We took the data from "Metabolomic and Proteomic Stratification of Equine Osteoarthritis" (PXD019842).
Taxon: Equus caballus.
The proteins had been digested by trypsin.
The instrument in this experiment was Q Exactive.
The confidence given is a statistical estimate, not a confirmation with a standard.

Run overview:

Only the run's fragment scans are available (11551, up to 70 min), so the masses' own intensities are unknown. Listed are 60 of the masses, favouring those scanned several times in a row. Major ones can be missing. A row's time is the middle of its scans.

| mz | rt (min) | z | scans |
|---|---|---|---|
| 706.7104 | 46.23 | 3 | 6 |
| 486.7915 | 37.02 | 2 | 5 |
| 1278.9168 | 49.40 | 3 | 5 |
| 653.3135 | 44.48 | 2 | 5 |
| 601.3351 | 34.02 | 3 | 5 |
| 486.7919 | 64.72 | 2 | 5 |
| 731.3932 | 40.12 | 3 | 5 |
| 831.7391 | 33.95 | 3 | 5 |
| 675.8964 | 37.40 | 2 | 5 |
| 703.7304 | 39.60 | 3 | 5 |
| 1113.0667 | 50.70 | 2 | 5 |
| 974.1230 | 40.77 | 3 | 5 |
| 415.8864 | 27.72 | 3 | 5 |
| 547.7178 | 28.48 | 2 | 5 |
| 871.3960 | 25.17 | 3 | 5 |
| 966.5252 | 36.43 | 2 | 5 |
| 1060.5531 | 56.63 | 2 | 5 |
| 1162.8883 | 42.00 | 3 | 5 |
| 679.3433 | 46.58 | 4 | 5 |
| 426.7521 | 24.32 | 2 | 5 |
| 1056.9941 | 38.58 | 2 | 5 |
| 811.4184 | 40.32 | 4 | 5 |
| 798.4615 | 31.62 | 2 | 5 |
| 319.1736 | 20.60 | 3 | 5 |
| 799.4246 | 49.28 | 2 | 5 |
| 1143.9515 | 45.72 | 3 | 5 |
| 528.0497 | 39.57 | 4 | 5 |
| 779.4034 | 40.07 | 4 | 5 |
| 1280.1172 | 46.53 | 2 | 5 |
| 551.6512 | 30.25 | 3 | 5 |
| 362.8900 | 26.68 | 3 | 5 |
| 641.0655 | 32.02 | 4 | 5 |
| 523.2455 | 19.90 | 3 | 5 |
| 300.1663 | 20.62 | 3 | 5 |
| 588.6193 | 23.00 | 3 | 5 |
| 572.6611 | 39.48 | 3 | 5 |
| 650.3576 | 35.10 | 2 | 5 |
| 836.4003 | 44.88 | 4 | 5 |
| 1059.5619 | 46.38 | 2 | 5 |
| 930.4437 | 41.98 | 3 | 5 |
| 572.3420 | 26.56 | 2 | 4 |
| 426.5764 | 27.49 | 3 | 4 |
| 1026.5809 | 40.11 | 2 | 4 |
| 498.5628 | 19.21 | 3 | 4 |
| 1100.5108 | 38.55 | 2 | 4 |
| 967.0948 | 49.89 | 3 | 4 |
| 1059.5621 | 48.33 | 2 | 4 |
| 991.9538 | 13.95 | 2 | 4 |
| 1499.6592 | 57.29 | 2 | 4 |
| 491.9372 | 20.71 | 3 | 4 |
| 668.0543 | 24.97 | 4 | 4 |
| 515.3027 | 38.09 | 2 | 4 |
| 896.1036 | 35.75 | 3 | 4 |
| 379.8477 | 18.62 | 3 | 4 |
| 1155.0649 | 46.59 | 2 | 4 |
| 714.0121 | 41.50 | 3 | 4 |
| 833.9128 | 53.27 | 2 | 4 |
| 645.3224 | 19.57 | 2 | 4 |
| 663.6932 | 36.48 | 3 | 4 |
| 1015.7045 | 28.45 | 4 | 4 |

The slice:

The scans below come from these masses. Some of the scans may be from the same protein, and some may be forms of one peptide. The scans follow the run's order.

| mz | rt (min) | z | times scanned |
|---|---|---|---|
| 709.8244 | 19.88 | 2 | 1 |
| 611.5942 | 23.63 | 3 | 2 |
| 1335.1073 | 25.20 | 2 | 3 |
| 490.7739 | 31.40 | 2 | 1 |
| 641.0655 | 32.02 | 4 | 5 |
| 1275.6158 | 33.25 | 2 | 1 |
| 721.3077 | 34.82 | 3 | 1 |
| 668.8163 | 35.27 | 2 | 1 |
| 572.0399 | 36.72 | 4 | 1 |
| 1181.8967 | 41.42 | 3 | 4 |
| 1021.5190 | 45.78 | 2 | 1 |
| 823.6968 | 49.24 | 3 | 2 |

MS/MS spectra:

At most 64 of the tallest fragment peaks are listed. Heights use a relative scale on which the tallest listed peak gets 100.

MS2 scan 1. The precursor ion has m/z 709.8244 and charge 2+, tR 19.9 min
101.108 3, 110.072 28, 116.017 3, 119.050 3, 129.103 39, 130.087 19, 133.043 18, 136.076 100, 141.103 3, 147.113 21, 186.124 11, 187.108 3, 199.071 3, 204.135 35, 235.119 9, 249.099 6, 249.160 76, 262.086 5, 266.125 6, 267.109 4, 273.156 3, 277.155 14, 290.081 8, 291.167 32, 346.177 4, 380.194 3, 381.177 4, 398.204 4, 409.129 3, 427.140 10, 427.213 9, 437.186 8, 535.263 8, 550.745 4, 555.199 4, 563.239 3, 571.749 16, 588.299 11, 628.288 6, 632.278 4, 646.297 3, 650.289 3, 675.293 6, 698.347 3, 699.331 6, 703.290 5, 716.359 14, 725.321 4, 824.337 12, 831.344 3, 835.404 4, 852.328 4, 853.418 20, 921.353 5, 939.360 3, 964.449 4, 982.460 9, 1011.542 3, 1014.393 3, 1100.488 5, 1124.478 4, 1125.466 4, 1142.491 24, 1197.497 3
Match: YIC(+57.02)EHQD(-18.01)SISGK
Match confidence: 0.60
Other contenders: YIC(+57.02)EHQDS(-18.01)ISGK (prob. 0.30); none of these (prob. 0.10)
These differ only in where the modification sits.
Protein: Albumin (ALB, P35747)
Assigned peaks, taking the likeliest candidate: 147.113 (y1 +K), 204.135 (y2 +G), 291.167 (y3 +S), 588.299 (y6 +D(-18.01)SI), 716.359 (y7 +Q), 853.418 (y8 +H), 427.213 (y8^2), 982.460 (y9 +E), 1142.491 (y10 +C(+57.02)), 571.749 (y10^2), 628.288 (y11^2 +I), 277.155 (b2 +YI), 437.186 (b3 +C(+57.02)), 703.290 (b5 +EH), 831.344 (b6 +Q), 129.103 (y1-18), 130.087 (y1-17), 186.124 (y2-18), 187.108 (y2-17), 273.156 (y3-18), 698.347 (y7-18), 699.331 (y7-17), 835.404 (y8-18), 964.449 (y9-18), 1124.478 (y10-18), 1125.466 (y10-17), 563.239 (y10-17^2), 1197.497 (b10-18), 249.160 (a2), 675.293 (a5), 249.099 (internal EH-18), 262.086 (internal C(+57.02)E-28), 266.125 (internal HQ), 267.109 (internal EH), 290.081 (internal C(+57.02)E), 409.129 (internal C(+57.02)EH-18), 427.140 (internal C(+57.02)EH), 555.199 (internal C(+57.02)EHQ), 101.108 (Imm-K), 110.072 (Imm-H), 133.043 (Imm-C(cam)), 136.076 (Imm-Y)

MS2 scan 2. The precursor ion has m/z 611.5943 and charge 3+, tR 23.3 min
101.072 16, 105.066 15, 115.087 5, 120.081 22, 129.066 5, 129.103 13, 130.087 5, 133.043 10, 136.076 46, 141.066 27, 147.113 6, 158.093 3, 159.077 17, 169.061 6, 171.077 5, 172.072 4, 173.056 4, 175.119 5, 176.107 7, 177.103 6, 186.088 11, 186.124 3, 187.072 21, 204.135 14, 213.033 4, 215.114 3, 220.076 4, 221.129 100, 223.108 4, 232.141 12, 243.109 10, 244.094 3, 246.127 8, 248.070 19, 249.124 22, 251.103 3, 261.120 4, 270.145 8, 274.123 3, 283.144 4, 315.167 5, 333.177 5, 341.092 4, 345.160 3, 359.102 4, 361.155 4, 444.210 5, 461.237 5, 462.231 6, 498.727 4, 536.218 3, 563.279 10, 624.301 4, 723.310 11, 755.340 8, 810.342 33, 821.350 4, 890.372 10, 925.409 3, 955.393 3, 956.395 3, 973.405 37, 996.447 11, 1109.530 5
Match: not identified

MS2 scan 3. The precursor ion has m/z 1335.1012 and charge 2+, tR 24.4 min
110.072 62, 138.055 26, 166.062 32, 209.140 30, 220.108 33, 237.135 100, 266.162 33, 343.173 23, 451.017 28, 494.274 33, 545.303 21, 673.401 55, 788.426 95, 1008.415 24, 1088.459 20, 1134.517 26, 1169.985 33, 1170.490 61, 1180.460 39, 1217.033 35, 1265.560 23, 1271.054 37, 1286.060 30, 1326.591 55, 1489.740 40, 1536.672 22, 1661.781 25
Match: VHKEC(+57.02)C(+57.02)H(+57.02)GDLLEC(+57.02)ADDRADLAK
Match confidence: 0.40
Other contenders: none of these (prob. 0.60)
Protein: Albumin (ALB, P35747), if the peptide is right
Assigned peaks: 673.401 (y6), 788.426 (y7 +D), 1134.517 (y10 +C(+57.02)AD), 1489.740 (y13 +LLE), 1661.781 (y15 +GD), 1088.459 (y18^2 +C(+57.02)C(+57.02)H(+57.02)), 1217.033 (y20^2 +KE), 237.135 (b2 +VH), 494.274 (b4 +KE), 1008.415 (b7 +C(+57.02)C(+57.02)H(+57.02)), 1180.460 (b9 +GD), 1169.985 (b19^2), 209.140 (a2), 1326.591 (precursor-17^2), 266.162 (internal HK), 343.173 (internal DRA), 110.072 (Imm-H), 1170.490 (b19^2+i)

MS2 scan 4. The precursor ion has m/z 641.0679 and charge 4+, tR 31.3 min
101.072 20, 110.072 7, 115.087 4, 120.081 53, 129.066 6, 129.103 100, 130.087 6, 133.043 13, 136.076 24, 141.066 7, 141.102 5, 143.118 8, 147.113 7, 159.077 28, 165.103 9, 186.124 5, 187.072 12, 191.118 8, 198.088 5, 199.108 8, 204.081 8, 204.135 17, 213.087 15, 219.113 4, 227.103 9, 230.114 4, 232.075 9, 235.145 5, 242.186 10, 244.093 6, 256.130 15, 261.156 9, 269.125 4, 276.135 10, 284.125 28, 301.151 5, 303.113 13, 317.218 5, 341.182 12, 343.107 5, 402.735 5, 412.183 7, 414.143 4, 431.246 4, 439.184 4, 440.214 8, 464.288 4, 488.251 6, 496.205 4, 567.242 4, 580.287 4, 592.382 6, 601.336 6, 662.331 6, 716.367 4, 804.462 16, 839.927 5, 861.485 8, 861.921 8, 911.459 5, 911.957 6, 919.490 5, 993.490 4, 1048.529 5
Match: LKPE(+57.02)PDAQC(+57.02)AAFQEDPDKFLGK
Match confidence: 0.15
Other contenders: (+57.02)-LKPEPDAQC(+57.02)AAFQEDPDKFLGK (prob. 0.10); LKPEPD(+57.02)AQC(+57.02)AAFQEDPDKFLGK (prob. 0.10); none of these (prob. 0.65)
These differ only in where the modification sits.
Protein: Albumin (ALB, P35747), if the peptide is right
Assigned peaks, taking the likeliest candidate: 147.113 (y1 +K), 204.135 (y2 +G), 317.218 (y3 +L), 464.288 (y4 +F), 592.382 (y5 +K), 804.462 (y7 +PD), 402.735 (y7^2), 919.490 (y8 +D), 1048.529 (y9 +E), 662.331 (y11^2 +FQ), 242.186 (b2 +LK), 129.103 (y1-18), 130.087 (y1-17), 186.124 (y2-18), 580.287 (y10-17^2), 284.125 (internal PDA), 303.113 (internal C(+57.02)AA), 341.182 (internal PDK), 412.183 (internal PDAQ), 488.251 (internal PDKF), 496.205 (internal PE(+57.02)PD), 567.242 (internal PE(+57.02)PDA), 601.336 (internal PDKFL), 101.072 (Imm-Q), 120.081 (Imm-F), 133.043 (Imm-C(cam))

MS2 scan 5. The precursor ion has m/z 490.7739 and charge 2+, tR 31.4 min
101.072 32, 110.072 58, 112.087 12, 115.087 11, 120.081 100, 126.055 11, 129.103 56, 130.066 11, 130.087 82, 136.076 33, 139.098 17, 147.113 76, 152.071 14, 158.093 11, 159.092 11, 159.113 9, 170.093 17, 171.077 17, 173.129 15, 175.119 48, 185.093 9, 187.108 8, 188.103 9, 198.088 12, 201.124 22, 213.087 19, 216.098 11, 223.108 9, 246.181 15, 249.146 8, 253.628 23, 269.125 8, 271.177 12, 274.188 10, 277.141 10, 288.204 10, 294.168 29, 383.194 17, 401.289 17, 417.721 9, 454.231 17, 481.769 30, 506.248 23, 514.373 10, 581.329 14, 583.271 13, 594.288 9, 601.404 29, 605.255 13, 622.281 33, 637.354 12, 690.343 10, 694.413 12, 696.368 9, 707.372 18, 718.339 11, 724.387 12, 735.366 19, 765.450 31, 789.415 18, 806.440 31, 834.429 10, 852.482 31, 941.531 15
Match: QSALAELVK and a sodium ion in place of a proton (+21.982 Da), position not fixed by the fragments
Match confidence: 0.90
Protein: Albumin (ALB, P35747)
Assigned peaks: 147.113 (y1 +K), 246.181 (y2 +V), 581.329 (y5 +AE(+21.98)L), 694.413 (y6 +L), 765.450 (y7 +A), 852.482 (y8 +S), 216.098 (b2 +QS), 622.281 (b6), 735.366 (b7 +L), 834.429 (b8 +V), 129.103 (y1-18), 130.087 (y1-17), 198.088 (b2-18), 269.125 (b3-18), 383.194 (b4-17), 454.231 (b5-17), 605.255 (b6-17), 718.339 (b7-17), 101.072 (a1), 188.103 (a2), 594.288 (a6), 707.372 (a7), 806.440 (a8), 481.769 (precursor-18^2)

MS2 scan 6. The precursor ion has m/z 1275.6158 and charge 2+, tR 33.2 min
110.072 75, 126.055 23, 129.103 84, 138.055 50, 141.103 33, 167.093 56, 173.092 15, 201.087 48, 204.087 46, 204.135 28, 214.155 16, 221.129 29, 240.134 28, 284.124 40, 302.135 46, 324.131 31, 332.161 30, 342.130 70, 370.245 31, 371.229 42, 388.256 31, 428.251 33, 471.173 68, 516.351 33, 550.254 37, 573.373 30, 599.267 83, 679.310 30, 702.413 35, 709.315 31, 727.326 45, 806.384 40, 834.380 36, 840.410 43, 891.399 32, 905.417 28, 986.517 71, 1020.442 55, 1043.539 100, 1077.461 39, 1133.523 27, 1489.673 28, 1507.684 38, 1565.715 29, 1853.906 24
Match: AETFTFHADIC(+57.02)TLPEDEK(+57.02)QIK
Match confidence: 0.40
Other contenders: AETFTFHADIC(+57.02)TLPEDE(+57.02)KQIK (prob. 0.30); none of these (prob. 0.30)
These differ only in where the modification sits.
Protein: Albumin (ALB, P35747), if the peptide is right
Assigned peaks, taking the likeliest candidate: 388.256 (y3 +QIK), 573.373 (y4 +K(+57.02)), 702.413 (y5 +E), 1043.539 (y8 +PED), 1853.906 (y15), 201.087 (b2 +AE), 302.135 (b3 +T), 550.254 (b5 +FT), 834.380 (b7 +FH), 905.417 (b8 +A), 1020.442 (b9 +D), 1133.523 (b10 +I), 1507.684 (b13 +C(+57.02)TL), 129.103 (y1-18), 370.245 (y3-18), 371.229 (y3-17), 284.124 (b3-18), 679.310 (b6-18), 1489.673 (b13-18), 173.092 (a2), 806.384 (a7), 324.131 (internal HAD), 342.130 (internal PED), 471.173 (internal PEDE), 110.072 (Imm-H)

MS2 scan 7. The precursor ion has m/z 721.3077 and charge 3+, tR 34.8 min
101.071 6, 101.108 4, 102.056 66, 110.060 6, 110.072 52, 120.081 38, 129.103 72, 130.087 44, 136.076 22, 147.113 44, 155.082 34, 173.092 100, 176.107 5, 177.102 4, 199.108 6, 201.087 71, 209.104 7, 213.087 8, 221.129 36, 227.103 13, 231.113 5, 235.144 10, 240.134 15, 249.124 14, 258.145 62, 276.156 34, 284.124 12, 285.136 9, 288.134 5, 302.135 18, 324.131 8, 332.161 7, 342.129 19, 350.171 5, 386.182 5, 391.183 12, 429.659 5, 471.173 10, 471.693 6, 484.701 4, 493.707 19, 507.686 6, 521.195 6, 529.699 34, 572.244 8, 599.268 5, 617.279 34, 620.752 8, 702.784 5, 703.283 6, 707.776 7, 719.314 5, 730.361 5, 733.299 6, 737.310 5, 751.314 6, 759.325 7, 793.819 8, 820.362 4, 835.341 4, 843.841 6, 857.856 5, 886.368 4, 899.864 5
Match: AETFTFHADIC(+57.02)TLPEDEK with a calcium ion in place of two protons (+37.947 Da); the site is not settled
Match confidence: 0.90
Protein: Albumin (ALB, P35747)
Assigned peaks: 147.113 (y1 +K), 276.156 (y2 +E), 391.183 (y3 +D), 617.279 (y5 +PE), 730.361 (y6 +L), 733.299 (y12^2), 201.087 (b2 +AE), 302.135 (b3 +T), 529.699 (b9^2), 886.368 (b15^2), 129.103 (y1-18), 130.087 (y1-17), 258.145 (y2-18), 599.268 (y5-18), 284.124 (b3-18), 707.776 (b12-18^2), 173.092 (a2), 199.108 (internal PE-28), 209.104 (internal HA), 221.129 (internal TF-28), 227.103 (internal PE), 231.113 (internal TF-18), 249.124 (internal TF), 285.136 (internal FH), 332.161 (internal TFT-18), 342.129 (internal PED), 350.171 (internal TFT), 386.182 (internal TFH), 471.173 (internal PEDE), 101.108 (Imm-K), 102.056 (Imm-E), 110.072 (Imm-H), 120.081 (Imm-F)

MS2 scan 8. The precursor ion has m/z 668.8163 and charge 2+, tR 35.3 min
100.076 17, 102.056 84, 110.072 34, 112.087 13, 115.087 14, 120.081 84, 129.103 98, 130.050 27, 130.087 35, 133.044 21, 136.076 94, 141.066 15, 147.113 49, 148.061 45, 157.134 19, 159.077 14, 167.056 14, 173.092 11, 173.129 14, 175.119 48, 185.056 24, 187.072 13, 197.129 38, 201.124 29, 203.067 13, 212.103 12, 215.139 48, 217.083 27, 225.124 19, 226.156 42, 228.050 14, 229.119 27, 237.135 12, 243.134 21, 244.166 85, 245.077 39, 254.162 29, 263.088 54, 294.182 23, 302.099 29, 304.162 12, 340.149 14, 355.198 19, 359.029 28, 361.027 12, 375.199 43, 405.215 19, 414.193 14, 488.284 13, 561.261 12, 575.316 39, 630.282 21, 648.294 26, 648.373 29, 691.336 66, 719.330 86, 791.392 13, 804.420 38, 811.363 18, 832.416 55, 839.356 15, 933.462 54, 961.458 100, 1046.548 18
Match: RPC(+57.02)FSALELDE
Match confidence: 0.99
Protein: Albumin (ALB, P35747)
Assigned peaks: 148.061 (y1 +E), 263.088 (y2 +D), 254.162 (b2 +RP), 414.193 (b3 +C(+57.02)), 561.261 (b4 +F), 648.294 (b5 +S), 719.330 (b6 +A), 832.416 (b7 +L), 961.458 (b8 +E), 130.050 (y1-18), 245.077 (y2-18), 237.135 (b2-17), 630.282 (b5-18), 691.336 (a6), 804.420 (a7), 933.462 (a8), 102.056 (Imm-E), 112.087 (Imm-R-17), 120.081 (Imm-F), 133.044 (Imm-C(cam))

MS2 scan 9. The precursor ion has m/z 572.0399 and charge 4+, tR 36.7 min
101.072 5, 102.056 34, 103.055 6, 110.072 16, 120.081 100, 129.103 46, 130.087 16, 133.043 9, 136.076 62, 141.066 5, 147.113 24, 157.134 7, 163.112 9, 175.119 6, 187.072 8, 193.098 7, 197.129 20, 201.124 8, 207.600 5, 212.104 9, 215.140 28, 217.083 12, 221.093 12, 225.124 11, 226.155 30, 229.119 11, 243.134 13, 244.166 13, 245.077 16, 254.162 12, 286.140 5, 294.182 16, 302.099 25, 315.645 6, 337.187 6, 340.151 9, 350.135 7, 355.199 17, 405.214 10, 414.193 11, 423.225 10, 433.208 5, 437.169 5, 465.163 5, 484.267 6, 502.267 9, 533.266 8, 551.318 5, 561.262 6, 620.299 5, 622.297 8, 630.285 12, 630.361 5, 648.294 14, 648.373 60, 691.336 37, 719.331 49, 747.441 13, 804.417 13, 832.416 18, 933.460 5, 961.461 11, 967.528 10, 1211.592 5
Against scan 8, this peptide measures about 948.51 Da heavier. Recurring here: scan 8's b2, b3, b4, b5, b6, b7 and b8. Moved by the same mass: scan 8's y2 to 1211.592 (y10 here).
Match: RPC(+57.02)FSALELDEGYVPKEFK
Match confidence: 0.99
Protein: Albumin (ALB, P35747)
Assigned peaks: 147.113 (y1 +K), 294.182 (y2 +F), 423.225 (y3 +E), 551.318 (y4 +K), 648.373 (y5 +P), 747.441 (y6 +V), 967.528 (y8 +GY), 484.267 (y8^2), 1211.592 (y10 +DE), 254.162 (b2 +RP), 414.193 (b3 +C(+57.02)), 207.600 (b3^2), 561.262 (b4 +F), 648.294 (b5 +S), 719.331 (b6 +A), 832.416 (b7 +L), 961.461 (b8 +E), 129.103 (y1-18), 130.087 (y1-17), 405.214 (y3-18), 630.361 (y5-18), 630.285 (b5-18), 315.645 (b5-18^2), 533.266 (a4), 620.299 (a5), 691.336 (a6), 804.417 (a7), 933.460 (a8), 187.072 (internal EG), 193.098 (internal GY-28), 197.129 (internal VP), 201.124 (internal LD-28), 215.140 (internal LE-28), 217.083 (internal DE-28), 221.093 (internal GY), 225.124 (internal LE-18), 226.155 (internal PK), 229.119 (internal LD), 243.134 (internal LE), 245.077 (internal DE), 302.099 (internal DEG), 337.187 (internal PKE-18), 350.135 (internal EGY), 355.199 (internal PKE), 465.163 (internal DEGY), 502.267 (internal PKEF), 102.056 (Imm-E), 120.081 (Imm-F), 133.043 (Imm-C(cam)), 136.076 (Imm-Y)

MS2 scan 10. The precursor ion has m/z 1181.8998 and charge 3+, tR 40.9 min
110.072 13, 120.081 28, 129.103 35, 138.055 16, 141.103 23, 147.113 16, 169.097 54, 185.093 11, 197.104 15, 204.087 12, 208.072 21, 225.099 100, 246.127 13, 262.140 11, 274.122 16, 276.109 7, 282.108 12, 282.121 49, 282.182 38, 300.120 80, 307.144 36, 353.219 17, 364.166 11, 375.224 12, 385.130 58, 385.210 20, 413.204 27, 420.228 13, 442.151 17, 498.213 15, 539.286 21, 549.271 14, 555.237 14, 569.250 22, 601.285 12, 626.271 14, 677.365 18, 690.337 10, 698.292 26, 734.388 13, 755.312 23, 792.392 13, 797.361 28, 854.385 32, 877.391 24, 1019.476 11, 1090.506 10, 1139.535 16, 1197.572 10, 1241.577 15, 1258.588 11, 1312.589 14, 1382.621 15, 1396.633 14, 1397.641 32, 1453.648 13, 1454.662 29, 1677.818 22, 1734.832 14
Match: SHC(+57.02)IAEVK(+57.02)EDDLPSDLPALAADFAEDKEIC(+57.02)K
Match confidence: 0.20
Other contenders: SHC(+57.02)IAEVKE(+57.02)DDLPSDLPALAADFAEDKEIC(+57.02)K (prob. 0.15); SHC(+57.02)IAEVKEDD(+57.02)LPSDLPALAADFAEDKEIC(+57.02)K (prob. 0.10); SHC(+57.02)IAEVKED(+57.02)DLPSDLPALAADFAEDKEIC(+57.02)K (prob. 0.10); none of these (prob. 0.45)
These differ only in where the modification sits.
Protein: Albumin (ALB, P35747), if the peptide is right
Assigned peaks, taking the likeliest candidate: 147.113 (y1 +K), 307.144 (y2 +C(+57.02)), 420.228 (y3 +I), 549.271 (y4 +E), 677.365 (y5 +K), 792.392 (y6 +D), 1139.535 (y9 +FAE), 1396.633 (y12 +AAD), 1677.818 (y15 +PAL), 225.099 (b2 +SH), 385.130 (b3 +C(+57.02)), 498.213 (b4 +I), 569.250 (b5 +A), 698.292 (b6 +E), 797.361 (b7 +V), 1454.662 (b12), 877.391 (b15^2 +PSD), 129.103 (y1-18), 197.104 (a2), 282.108 (internal PSD-18), 282.182 (internal LPA), 300.120 (internal PSD), 353.219 (internal PALA), 413.204 (internal DLPS), 539.286 (internal PALAAD), 110.072 (Imm-H), 120.081 (Imm-F)

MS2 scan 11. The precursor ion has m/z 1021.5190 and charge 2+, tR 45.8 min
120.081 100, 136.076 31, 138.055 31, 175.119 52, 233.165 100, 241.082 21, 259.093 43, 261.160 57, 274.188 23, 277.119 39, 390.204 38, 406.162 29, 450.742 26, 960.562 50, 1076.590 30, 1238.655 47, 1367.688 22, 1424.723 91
Match: LFEEVGEYDFQNALIVR
Match confidence: 0.99
Protein: Albumin (ALB, P35747)
Assigned peaks: 175.119 (y1 +R), 274.188 (y2 +V), 960.562 (y8), 1238.655 (y10 +YD), 1367.688 (y11 +E), 1424.723 (y12 +G), 261.160 (b2 +LF), 390.204 (b3 +E), 233.165 (a2), 241.082 (internal EE-18), 259.093 (internal EE), 277.119 (internal FE), 406.162 (internal FEE), 120.081 (Imm-F), 136.076 (Imm-Y)

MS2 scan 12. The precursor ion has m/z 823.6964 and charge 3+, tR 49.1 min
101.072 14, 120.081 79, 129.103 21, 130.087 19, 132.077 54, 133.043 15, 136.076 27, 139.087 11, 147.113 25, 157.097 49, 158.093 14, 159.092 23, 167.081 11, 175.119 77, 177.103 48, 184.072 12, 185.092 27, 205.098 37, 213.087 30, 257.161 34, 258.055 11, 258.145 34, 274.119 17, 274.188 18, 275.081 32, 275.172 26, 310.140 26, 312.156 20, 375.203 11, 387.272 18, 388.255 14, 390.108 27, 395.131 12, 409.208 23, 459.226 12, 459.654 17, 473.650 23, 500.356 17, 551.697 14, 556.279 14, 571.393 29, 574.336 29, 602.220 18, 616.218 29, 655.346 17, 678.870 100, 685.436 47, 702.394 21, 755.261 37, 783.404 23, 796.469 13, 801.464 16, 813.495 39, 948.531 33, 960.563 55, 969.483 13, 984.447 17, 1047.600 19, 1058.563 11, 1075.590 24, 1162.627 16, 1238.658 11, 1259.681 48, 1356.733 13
Relative to scan 11, the neutral mass is about 427.04 Da heavier. Shared peaks include scan 11's y1, y2, y8 and y10.
Match: NC(+57.02)DLFEEVGEYDFQNALIVR, carrying a calcium ion in place of two protons (+37.947 Da) at an undetermined site
Match confidence: 0.90
Protein: Albumin (ALB, P35747)
Assigned peaks: 175.119 (y1 +R), 274.188 (y2 +V), 387.272 (y3 +I), 500.356 (y4 +L), 571.393 (y5 +A), 685.436 (y6 +N), 813.495 (y7 +Q), 960.563 (y8 +F), 1075.590 (y9 +D), 1238.658 (y10 +Y), 275.081 (b2 +NC(+57.02)), 390.108 (b3 +D), 158.093 (y1-17), 257.161 (y2-17), 796.469 (y7-17), 1058.563 (y9-17), 258.055 (b2-17), 101.072 (Imm-Q), 120.081 (Imm-F), 133.043 (Imm-C(cam)), 136.076 (Imm-Y)

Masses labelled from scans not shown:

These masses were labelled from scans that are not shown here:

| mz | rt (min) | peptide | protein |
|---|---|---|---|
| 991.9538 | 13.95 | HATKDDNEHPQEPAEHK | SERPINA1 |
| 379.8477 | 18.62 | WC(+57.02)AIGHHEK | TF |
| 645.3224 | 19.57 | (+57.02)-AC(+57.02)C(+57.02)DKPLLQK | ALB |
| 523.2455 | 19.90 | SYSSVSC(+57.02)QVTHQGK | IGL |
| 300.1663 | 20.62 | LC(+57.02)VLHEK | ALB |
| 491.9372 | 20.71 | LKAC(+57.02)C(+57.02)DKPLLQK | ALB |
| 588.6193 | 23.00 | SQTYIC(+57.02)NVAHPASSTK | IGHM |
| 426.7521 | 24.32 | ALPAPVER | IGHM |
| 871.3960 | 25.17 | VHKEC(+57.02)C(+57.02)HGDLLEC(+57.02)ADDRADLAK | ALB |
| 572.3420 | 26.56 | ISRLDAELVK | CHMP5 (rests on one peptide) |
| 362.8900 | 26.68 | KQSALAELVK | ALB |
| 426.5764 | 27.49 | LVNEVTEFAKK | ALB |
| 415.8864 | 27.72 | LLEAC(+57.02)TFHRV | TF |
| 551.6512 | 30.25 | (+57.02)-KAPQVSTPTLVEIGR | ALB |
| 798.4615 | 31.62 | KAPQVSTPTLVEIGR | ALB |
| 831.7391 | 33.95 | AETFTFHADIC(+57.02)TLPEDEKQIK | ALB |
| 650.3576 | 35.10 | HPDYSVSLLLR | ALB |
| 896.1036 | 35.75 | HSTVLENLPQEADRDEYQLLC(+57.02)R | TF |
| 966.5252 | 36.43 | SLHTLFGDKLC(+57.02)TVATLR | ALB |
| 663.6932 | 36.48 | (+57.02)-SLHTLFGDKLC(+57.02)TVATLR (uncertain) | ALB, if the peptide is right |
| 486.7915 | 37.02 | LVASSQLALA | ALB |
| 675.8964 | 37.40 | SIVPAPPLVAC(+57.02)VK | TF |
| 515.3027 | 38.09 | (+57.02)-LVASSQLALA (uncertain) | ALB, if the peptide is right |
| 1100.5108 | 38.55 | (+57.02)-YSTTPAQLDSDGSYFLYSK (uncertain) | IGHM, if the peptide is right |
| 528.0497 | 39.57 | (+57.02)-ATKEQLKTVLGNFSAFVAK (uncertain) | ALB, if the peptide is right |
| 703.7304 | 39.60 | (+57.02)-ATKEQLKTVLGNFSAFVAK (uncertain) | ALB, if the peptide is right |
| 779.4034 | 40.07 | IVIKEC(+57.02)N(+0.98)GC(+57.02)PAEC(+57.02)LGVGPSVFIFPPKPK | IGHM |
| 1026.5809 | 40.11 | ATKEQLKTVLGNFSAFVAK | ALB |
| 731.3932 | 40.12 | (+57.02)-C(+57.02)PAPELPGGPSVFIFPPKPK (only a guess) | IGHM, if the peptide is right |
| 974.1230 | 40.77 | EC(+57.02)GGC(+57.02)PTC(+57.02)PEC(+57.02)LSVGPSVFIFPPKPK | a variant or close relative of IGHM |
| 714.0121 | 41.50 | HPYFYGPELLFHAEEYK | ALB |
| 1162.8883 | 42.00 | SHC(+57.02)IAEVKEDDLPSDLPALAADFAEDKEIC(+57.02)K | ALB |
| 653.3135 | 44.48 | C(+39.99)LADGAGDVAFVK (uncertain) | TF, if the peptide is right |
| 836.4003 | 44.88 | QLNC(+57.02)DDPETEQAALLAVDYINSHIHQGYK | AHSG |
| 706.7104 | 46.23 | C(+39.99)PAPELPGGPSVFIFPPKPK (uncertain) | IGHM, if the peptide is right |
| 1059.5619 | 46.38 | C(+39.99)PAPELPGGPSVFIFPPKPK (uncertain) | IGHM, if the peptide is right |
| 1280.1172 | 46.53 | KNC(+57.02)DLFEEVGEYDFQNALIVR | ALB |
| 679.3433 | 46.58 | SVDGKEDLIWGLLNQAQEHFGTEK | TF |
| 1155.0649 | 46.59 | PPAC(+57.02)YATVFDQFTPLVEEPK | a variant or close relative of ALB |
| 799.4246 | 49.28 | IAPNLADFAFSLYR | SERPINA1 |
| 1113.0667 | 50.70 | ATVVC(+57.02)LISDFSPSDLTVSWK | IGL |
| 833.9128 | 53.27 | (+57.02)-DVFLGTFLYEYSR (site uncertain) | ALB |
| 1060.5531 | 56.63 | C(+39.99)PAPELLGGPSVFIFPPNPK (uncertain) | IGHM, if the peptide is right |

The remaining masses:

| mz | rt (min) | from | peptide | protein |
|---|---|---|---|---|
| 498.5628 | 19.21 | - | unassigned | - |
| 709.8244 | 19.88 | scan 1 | YIC(+57.02)EHQD(-18.01)SISGK (site uncertain) | ALB |
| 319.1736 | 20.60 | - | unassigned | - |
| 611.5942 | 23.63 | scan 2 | unassigned | - |
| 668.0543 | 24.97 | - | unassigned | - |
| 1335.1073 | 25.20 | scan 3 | VHKEC(+57.02)C(+57.02)H(+57.02)GDLLEC(+57.02)ADDRADLAK (only a guess) | ALB, if the peptide is right |
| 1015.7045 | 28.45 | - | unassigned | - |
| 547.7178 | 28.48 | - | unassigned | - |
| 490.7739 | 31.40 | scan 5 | QSALAELVK with a sodium ion in place of a proton (+21.982 Da); the site is not settled | ALB |
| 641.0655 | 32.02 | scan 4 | LKPE(+57.02)PDAQC(+57.02)AAFQEDPDKFLGK (only a guess) | ALB, if the peptide is right |
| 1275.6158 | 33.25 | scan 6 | AETFTFHADIC(+57.02)TLPEDEK(+57.02)QIK (only a guess) | ALB, if the peptide is right |
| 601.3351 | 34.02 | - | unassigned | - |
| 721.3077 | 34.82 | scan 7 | AETFTFHADIC(+57.02)TLPEDEK and a calcium ion in place of two protons (+37.947 Da), position not fixed by the fragments | ALB |
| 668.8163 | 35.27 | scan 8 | RPC(+57.02)FSALELDE | ALB |
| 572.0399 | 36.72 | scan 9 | RPC(+57.02)FSALELDEGYVPKEFK | ALB |
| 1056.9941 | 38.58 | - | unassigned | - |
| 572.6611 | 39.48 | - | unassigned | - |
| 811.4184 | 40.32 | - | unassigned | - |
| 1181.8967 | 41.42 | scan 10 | SHC(+57.02)IAEVK(+57.02)EDDLPSDLPALAADFAEDKEIC(+57.02)K (only a guess) | ALB, if the peptide is right |
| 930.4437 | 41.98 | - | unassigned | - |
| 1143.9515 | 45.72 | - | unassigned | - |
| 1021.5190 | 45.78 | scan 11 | LFEEVGEYDFQNALIVR | ALB |
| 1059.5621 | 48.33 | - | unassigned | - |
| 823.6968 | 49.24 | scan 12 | NC(+57.02)DLFEEVGEYDFQNALIVR + a calcium ion in place of two protons (+37.947 Da) (site open) | ALB |
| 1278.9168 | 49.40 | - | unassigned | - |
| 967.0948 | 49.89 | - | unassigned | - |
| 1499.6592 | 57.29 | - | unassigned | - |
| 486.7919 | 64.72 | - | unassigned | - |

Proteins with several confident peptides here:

- Scans 1, 5, 7, 8, 9, 11 and 12: 7 peptides of Albumin (ALB, P35747). These scans cover residues 286-297, 414-433, 508-544 and 549-557 of its 607 residues. Scans 3, 4, 6 and 10 may belong here too.